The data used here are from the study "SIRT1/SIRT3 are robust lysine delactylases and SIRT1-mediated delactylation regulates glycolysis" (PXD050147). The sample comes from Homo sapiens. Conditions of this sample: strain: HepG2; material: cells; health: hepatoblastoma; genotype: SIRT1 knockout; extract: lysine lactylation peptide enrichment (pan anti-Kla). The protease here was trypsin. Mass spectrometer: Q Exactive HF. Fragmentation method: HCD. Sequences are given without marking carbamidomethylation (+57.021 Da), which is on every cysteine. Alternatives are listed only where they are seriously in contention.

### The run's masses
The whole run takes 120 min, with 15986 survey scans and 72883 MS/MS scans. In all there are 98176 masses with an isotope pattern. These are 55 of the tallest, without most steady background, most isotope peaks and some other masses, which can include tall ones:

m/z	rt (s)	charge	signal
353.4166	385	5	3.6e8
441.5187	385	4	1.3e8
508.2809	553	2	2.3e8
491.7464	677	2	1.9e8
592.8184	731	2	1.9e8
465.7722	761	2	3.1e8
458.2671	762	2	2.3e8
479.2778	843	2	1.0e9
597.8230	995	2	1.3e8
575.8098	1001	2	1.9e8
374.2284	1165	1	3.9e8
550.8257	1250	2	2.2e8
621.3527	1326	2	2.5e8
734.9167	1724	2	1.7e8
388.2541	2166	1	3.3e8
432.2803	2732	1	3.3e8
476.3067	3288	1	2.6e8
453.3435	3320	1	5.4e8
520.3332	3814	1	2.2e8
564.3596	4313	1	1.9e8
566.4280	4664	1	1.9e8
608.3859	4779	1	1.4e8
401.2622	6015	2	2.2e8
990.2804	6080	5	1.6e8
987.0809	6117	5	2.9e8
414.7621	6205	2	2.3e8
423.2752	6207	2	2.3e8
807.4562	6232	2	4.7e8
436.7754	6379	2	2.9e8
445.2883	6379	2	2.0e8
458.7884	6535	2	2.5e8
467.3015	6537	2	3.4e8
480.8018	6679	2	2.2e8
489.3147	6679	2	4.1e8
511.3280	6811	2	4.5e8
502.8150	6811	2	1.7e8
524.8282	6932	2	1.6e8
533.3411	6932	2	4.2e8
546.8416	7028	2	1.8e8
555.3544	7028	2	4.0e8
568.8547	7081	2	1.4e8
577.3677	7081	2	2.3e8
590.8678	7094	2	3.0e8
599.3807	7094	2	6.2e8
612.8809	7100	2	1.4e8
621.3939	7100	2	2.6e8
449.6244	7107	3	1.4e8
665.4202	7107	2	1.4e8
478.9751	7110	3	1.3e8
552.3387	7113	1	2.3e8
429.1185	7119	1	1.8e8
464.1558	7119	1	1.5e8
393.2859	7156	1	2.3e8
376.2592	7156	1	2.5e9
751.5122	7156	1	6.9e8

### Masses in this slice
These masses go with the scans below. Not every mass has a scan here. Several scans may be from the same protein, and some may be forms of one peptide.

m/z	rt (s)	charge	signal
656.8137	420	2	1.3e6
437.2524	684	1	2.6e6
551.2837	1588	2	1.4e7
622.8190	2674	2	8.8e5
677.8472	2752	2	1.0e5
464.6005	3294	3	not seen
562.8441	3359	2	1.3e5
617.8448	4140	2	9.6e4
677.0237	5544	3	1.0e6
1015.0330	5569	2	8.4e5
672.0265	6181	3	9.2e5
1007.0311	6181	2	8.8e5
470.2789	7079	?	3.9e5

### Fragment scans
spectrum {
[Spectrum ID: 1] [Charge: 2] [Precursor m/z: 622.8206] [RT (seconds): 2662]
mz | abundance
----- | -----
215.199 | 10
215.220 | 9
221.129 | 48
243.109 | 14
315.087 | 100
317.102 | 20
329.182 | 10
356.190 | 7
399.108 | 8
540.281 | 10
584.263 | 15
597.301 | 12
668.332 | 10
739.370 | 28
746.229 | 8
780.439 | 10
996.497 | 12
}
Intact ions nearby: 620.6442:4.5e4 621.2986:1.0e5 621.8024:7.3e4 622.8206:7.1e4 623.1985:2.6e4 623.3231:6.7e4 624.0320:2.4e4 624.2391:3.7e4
Peak assignments:
* 243.109 = y2 +SH
* 356.190 = y3 +L
* 540.281 = y5 +PS
* 597.301 = y6 +G
* 668.332 = y7 +A
* 739.370 = y8 +A
* 996.497 = y10 +GK[Lactyl]
* 221.129 = a2
* 329.182 = int(GK[Lactyl]A)
Peptide matches:
1) TFGK[Lactyl]AAGPSLSH: very likely, 90%

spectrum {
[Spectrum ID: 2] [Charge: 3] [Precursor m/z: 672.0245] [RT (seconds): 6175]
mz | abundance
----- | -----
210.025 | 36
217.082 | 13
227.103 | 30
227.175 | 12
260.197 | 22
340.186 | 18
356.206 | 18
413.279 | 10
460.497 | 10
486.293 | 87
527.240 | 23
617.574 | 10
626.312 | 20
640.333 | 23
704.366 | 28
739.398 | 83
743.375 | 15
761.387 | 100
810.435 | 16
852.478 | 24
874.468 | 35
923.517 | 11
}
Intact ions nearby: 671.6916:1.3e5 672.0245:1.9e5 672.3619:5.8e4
Peak assignments:
* 260.197 = y2 +LK
* 486.293 = y4 +PE
* 704.366 = y6 +SM
* 761.387 = y7 +G
* 874.468 = y8 +L
* 640.333 = b5
* 739.398 = b6 +V
* 852.478 = b7 +I
* 923.517 = b8 +A
* 743.375 = y7-H2O
* 217.082 = int(SE)
* 227.103 = int(PE)
* 340.186 = int(PEL)
* 413.279 = int(K[Lactyl]VI)
* 626.312 = int(PDNK[Lactyl]V)
Peptide matches:
1) LPDNK[Lactyl]VIASELGSMPELK with an M+1 precursor: very likely, 90%

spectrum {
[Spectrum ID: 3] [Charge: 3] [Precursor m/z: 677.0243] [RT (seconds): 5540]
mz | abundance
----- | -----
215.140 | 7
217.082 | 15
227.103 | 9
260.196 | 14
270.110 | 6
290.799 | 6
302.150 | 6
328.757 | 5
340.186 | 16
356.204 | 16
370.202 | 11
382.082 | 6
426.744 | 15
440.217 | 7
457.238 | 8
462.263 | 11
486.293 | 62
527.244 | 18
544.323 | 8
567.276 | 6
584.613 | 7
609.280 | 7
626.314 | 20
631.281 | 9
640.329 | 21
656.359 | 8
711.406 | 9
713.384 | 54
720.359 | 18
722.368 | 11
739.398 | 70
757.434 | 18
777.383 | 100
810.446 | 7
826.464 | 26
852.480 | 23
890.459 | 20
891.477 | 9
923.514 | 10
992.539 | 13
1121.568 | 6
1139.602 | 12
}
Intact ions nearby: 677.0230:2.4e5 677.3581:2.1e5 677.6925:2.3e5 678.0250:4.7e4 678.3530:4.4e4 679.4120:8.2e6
Peak assignments:
* 260.196 = y2 +LK
* 486.293 = y4 +PE
* 720.359 = y6 +SM[Oxidation]
* 777.383 = y7 +G
* 890.459 = y8 +L
* 440.217 = b4
* 640.329 = b5 +K[Lactyl]
* 739.398 = b6 +V
* 370.202 = b6 2+
* 852.480 = b7 +I
* 426.744 = b7 2+
* 923.514 = b8 +A
* 462.263 = b8 2+
* 1139.602 = b10 +SE
* 656.359 = y6-CH4SO
* 713.384 = y7-CH4SO
* 826.464 = y8-CH4SO
* 722.368 = b6-NH3
* 992.539 = b9-H2O
* 711.406 = a6
* 217.082 = int(SE)
* 227.103 = int(PE)
* 340.186 = int(PEL)
* 527.244 = int(PDNK[Lactyl])
* 626.314 = int(PDNK[Lactyl]V)
Peptide matches:
1) LPDNK[Lactyl]VIASELGSM[Oxidation]PELK: likely, 65%

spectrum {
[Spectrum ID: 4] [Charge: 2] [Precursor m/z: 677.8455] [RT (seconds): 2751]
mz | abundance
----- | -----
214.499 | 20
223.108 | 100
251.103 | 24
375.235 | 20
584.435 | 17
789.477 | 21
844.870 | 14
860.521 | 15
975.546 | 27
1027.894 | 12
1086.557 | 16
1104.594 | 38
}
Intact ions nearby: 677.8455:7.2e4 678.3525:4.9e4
Peak assignments:
* 375.235 = y3 +TVR
* 789.477 = y6 +TK[Lactyl]I
* 860.521 = y7 +A
* 975.546 = y8 +D
* 1104.594 = y9 +E
* 251.103 = b2 +SY
* 223.108 = a2
Peptide matches:
1) SYEDATK[Lactyl]ITVR: likely, 75%

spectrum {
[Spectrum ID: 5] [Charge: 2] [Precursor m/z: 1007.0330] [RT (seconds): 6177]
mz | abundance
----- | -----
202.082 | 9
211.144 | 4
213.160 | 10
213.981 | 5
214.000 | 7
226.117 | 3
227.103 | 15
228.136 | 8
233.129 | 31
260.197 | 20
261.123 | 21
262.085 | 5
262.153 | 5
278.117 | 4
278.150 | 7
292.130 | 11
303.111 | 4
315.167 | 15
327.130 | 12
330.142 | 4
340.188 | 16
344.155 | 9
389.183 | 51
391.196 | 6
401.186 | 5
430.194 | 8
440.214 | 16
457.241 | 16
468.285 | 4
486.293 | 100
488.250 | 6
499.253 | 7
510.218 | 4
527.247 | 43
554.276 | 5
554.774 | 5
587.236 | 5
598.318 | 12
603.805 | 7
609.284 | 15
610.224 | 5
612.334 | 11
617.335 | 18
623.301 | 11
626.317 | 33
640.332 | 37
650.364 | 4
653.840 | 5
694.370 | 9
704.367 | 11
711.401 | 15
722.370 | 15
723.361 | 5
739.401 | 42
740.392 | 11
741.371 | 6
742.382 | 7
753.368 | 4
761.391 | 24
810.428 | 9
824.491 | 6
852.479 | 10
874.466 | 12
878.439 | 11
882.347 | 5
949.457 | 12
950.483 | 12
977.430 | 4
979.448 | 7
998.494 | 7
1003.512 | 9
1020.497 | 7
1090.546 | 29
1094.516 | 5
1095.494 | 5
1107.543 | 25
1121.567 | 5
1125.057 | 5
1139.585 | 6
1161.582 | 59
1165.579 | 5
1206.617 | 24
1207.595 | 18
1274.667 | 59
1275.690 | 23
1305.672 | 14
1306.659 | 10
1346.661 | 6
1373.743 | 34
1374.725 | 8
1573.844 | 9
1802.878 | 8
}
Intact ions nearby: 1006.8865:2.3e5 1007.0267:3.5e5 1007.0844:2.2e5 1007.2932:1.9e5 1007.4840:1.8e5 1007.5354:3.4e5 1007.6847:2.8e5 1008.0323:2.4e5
Peak assignments:
* 260.197 = y2 +LK
* 486.293 = y4 +PE
* 617.335 = y5 +M
* 704.367 = y6 +S
* 761.391 = y7 +G
* 874.466 = y8 +L
* 1003.512 = y9 +E
* 1090.546 = y10 +S
* 1161.582 = y11 +A
* 1274.667 = y12 +I
* 1373.743 = y13 +V
* 1573.844 = y14 +K[Lactyl]
* 950.483 = y17 2+ +PDN
* 211.144 = b2 +LP
* 440.214 = b4 +DN
* 640.332 = b5 +K[Lactyl]
* 739.401 = b6 +V
* 852.479 = b7 +I
* 1139.585 = b10 +ASE
* 468.285 = y4-H2O
* 623.301 = b5-NH3
* 722.370 = b6-NH3
* 1121.567 = b10-H2O
* 612.334 = a5
* 711.401 = a6
* 824.491 = a7
* 213.160 = int(VI)
* 227.103 = int(PE)
* 315.167 = int(NK[Lactyl])
* 327.130 = int(PDN)
* 340.188 = int(PEL)
* 389.183 = int(LGSM)
* 430.194 = int(DNK[Lactyl])
* 527.247 = int(PDNK[Lactyl])
* 626.317 = int(PDNK[Lactyl]V)
Peptide matches:
1) LPDNK[Lactyl]VIASELGSMPELK: likely, 75%

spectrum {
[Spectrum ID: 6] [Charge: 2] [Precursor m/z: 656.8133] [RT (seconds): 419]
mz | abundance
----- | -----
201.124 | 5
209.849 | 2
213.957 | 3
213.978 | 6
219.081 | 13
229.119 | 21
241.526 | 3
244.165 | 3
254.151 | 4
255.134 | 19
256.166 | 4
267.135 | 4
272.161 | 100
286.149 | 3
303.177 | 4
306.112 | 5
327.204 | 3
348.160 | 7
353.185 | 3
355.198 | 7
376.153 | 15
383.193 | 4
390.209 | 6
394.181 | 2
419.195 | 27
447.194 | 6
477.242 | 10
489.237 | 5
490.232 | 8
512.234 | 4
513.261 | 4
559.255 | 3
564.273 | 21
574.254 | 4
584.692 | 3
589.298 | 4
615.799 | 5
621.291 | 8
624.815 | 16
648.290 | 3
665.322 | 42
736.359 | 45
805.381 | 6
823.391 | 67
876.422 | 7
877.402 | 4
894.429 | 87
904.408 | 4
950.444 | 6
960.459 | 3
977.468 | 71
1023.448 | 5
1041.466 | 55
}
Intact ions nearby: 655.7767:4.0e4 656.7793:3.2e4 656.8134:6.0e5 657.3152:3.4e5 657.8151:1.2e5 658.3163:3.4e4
Peak assignments:
* 303.177 = y2 +QR
* 390.209 = y3 +S
* 477.242 = y4 +S
* 564.273 = y5 +S
* 665.322 = y6 +T
* 736.359 = y7 +A
* 823.391 = y8 +S
* 894.429 = y9 +A
* 1041.466 = y10 +M[Oxidation]
* 621.291 = y11 2+ +K[Lactyl]
* 272.161 = b2 +AK[Lactyl]
* 419.195 = b3 +M[Oxidation]
* 490.232 = b4 +A
* 286.149 = y2-NH3
* 805.381 = y8-H2O
* 876.422 = y9-H2O
* 877.402 = y9-NH3
* 977.468 = y10-CH4SO
* 1023.448 = y10-H2O
* 512.234 = y10-H2O 2+
* 589.298 = y11-CH4SO 2+
* 254.151 = b2-H2O
* 255.134 = b2-NH3
* 355.198 = b3-CH4SO
* 559.255 = b5-H2O
* 244.165 = a2
* 624.815 = p-CH4SO 2+
* 219.081 = int(M[Oxidation]A)
* 306.112 = int(M[Oxidation]AS)
* 348.160 = int(K[Lactyl]M[Oxidation])
Peptide matches:
1) AK[Lactyl]M[Oxidation]ASATSSSQR: very likely, 90%

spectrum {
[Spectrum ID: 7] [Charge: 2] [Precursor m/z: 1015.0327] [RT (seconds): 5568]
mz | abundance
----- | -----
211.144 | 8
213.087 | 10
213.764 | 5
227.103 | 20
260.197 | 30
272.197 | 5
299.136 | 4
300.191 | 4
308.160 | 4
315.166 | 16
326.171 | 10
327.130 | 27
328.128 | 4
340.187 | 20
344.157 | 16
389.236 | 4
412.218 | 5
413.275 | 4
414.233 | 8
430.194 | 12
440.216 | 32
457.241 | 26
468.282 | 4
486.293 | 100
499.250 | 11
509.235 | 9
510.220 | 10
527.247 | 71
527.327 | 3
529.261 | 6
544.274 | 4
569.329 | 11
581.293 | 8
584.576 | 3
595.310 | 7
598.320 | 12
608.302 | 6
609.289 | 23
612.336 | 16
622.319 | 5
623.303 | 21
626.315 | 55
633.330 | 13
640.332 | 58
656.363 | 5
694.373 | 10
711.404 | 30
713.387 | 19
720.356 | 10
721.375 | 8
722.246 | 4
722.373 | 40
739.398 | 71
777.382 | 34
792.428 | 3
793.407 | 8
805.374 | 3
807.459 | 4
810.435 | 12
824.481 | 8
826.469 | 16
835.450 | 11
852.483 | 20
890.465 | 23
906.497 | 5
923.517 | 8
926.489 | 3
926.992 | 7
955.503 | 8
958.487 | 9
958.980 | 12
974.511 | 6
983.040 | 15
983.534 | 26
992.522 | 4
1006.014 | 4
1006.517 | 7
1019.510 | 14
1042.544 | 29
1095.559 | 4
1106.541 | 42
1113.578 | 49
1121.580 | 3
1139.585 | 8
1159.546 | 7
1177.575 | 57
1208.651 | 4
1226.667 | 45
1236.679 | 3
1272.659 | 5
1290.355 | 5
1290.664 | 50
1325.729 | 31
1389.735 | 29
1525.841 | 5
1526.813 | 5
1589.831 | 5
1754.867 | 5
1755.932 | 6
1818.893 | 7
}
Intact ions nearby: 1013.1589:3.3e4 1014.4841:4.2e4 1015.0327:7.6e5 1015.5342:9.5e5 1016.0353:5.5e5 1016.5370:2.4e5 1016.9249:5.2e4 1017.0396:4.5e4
Peak assignments:
* 260.197 = y2 +LK
* 389.236 = y3 +E
* 486.293 = y4 +P
* 633.330 = y5 +M[Oxidation]
* 720.356 = y6 +S
* 777.382 = y7 +G
* 890.465 = y8 +L
* 1019.510 = y9 +E
* 1106.541 = y10 +S
* 1177.575 = y11 +A
* 1290.664 = y12 +I
* 1389.735 = y13 +V
* 1589.831 = y14 +K[Lactyl]
* 958.487 = y17 2+ +PDN
* 211.144 = b2 +LP
* 326.171 = b3 +D
* 440.216 = b4 +N
* 640.332 = b5 +K[Lactyl]
* 739.398 = b6 +V
* 852.483 = b7 +I
* 923.517 = b8 +A
* 1139.585 = b10 +SE
* 468.282 = y4-H2O
* 569.329 = y5-CH4SO
* 656.363 = y6-CH4SO
* 713.387 = y7-CH4SO
* 826.469 = y8-CH4SO
* 1042.544 = y10-CH4SO
* 1113.578 = y11-CH4SO
* 1226.667 = y12-CH4SO
* 1272.659 = y12-H2O
* 1325.729 = y13-CH4SO
* 1525.841 = y14-CH4SO
* 926.489 = y17-CH4SO 2+
* 308.160 = b3-H2O
* 622.319 = b5-H2O
* 623.303 = b5-NH3
* 722.373 = b6-NH3
* 835.450 = b7-NH3
* 906.497 = b8-NH3
* 1121.580 = b10-H2O
* 412.218 = a4
* 612.336 = a5
* 711.404 = a6
* 1006.014 = p-H2O 2+
* 1006.517 = p-NH3 2+
* 213.087 = int(PD)
* 227.103 = int(PE)
* 272.197 = int(K[Lactyl]V-CO)
* 300.191 = int(K[Lactyl]V)
* 315.166 = int(NK[Lactyl])
* 327.130 = int(PDN)
* 340.187 = int(PEL)
* 413.275 = int(K[Lactyl]VI)
* 414.233 = int(NK[Lactyl]V)
* 430.194 = int(DNK[Lactyl])
* 527.247 = int(PDNK[Lactyl])
* 529.261 = int(DNK[Lactyl]V)
* 626.315 = int(PDNK[Lactyl]V)
* 926.992 = y17-CH4SO 2+ iso1
* 958.980 = y17 2+ iso1
Peptide matches:
1) LPDNK[Lactyl]VIASELGSM[Oxidation]PELK: likely, 75%

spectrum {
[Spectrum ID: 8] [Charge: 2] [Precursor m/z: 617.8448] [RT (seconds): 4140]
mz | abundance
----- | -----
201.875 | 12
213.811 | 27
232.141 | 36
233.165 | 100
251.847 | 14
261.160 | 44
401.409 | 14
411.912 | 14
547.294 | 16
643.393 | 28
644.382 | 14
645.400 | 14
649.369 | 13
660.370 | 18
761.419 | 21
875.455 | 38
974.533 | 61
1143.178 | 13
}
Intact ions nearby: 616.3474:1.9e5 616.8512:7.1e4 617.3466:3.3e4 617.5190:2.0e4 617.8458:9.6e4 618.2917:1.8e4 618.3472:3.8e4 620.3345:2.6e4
Peak assignments:
* 232.141 = y2 +GR
* 547.294 = y4 +K[Lactyl]D
* 660.370 = y5 +L
* 761.419 = y6 +T
* 875.455 = y7 +N
* 974.533 = y8 +V
* 261.160 = b2 +FI
* 233.165 = a2
Peptide matches:
1) FIVNTLK[Lactyl]DGR: likely, 75%

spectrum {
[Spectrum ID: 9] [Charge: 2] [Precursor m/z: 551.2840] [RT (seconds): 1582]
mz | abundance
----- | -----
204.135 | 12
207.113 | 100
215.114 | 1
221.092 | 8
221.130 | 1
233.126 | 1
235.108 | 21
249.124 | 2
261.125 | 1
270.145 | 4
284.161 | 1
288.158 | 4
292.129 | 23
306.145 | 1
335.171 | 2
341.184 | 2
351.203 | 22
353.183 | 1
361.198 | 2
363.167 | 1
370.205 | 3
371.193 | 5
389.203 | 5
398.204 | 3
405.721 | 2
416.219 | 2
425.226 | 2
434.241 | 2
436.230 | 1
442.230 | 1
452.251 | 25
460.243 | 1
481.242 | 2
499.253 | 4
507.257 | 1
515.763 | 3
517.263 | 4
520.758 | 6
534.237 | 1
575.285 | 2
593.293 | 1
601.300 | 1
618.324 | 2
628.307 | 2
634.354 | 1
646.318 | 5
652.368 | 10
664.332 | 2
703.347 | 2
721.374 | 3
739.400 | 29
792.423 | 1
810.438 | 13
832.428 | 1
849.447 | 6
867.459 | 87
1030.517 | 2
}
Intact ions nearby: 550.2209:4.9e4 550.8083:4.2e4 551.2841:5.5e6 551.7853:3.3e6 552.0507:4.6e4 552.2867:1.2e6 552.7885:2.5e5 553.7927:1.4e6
Peak assignments:
* 204.135 = y2 +GK
* 351.203 = y3 +F
* 452.251 = y4 +T
* 652.368 = y5 +K[Lactyl]
* 739.400 = y6 +S
* 370.205 = y6 2+
* 810.438 = y7 +A
* 405.721 = y7 2+
* 867.459 = y8 +G
* 1030.517 = y9 +Y
* 515.763 = y9 2+
* 235.108 = b2 +AY
* 292.129 = b3 +G
* 363.167 = b4 +A
* 434.241 = y4-H2O
* 634.354 = y5-H2O
* 361.198 = y6-H2O 2+
* 792.423 = y7-H2O
* 849.447 = y8-H2O
* 425.226 = y8-H2O 2+
* 507.257 = y9-NH3 2+
* 207.113 = a2
* 335.171 = a4
* 221.092 = int(YG)
* 221.130 = int(TF-CO)
* 249.124 = int(TF)
* 270.145 = int(SK[Lactyl]-H2O)
* 288.158 = int(SK[Lactyl])
* 306.145 = int(TFG)
* 371.193 = int(SK[Lactyl]T-H2O)
* 389.203 = int(SK[Lactyl]T)
* 460.243 = int(ASK[Lactyl]T)
Peptide matches:
1) AYGASK[Lactyl]TFGK: likely, 75%

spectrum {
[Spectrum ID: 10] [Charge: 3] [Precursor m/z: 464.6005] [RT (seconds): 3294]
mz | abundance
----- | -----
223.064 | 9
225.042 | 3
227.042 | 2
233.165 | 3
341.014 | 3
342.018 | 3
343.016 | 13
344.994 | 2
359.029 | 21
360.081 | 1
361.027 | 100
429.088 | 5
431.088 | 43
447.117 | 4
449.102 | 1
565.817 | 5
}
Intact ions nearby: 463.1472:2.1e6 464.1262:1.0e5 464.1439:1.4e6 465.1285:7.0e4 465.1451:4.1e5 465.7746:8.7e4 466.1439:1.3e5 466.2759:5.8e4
Peak assignments:
* 565.817 = y9 2+
* 233.165 = a2
Peptide matches:
1) FIVNTLK[Lactyl]DGRR with an M+1 precursor: long shot, 35%

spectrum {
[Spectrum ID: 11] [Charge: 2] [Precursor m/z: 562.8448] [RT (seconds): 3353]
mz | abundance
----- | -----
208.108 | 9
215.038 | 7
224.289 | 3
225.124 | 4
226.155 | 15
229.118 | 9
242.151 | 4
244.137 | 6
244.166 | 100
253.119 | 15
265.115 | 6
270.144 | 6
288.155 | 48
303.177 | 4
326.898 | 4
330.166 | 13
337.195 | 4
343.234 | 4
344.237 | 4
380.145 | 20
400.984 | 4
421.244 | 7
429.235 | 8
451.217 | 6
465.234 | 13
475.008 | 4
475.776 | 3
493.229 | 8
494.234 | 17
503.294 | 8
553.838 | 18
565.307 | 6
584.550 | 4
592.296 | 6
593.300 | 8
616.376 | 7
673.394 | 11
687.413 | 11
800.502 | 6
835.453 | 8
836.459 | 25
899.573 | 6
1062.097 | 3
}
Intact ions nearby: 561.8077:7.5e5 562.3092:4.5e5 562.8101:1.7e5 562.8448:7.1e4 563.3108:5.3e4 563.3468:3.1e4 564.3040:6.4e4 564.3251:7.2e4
Peak assignments:
* 303.177 = y3 +GAR
* 503.294 = y4 +K[Lactyl]
* 616.376 = y5 +I
* 687.413 = y6 +A
* 800.502 = y7 +L
* 899.573 = y8 +V
* 208.108 = b2-H2O
* 421.244 = b4-NH3
* 553.838 = p-H2O 2+
Peptide matches:
1) QPVLAIK[Lactyl]GAR: very likely, 90%

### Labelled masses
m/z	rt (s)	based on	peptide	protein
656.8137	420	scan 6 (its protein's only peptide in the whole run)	AK[Lactyl]M[Oxidation]ASATSSSQR	UHRF1 (rests on one peptide)
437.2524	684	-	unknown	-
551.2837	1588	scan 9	AYGASK[Lactyl]TFGK (uncertain)	RPA1, if the peptide is right
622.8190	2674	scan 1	TFGK[Lactyl]AAGPSLSH	RPA1
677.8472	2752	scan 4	SYEDATK[Lactyl]ITVR (uncertain)	RPA1, if the peptide is right
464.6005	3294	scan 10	FIVNTLK[Lactyl]DGRR with an M+1 precursor (only a guess)	RPA1, if the peptide is right
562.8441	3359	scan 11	QPVLAIK[Lactyl]GAR	RPA1
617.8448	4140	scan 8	FIVNTLK[Lactyl]DGR (uncertain)	RPA1, if the peptide is right
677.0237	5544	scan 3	LPDNK[Lactyl]VIASELGSM[Oxidation]PELK (uncertain)	LARS1, if the peptide is right
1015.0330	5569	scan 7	LPDNK[Lactyl]VIASELGSM[Oxidation]PELK (uncertain)	LARS1, if the peptide is right
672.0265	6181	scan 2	LPDNK[Lactyl]VIASELGSMPELK with an M+1 precursor	LARS1
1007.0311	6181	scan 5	LPDNK[Lactyl]VIASELGSMPELK (uncertain)	LARS1, if the peptide is right
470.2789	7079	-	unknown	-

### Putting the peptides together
- Scans 1 and 11: 2 peptides of Replication protein A 70 kDa DNA-binding subunit (RPA1, P27694). These scans cover residues 164-175 and 373-382 of its 616 residues. Scans 4, 8, 9 and 10 may belong here too.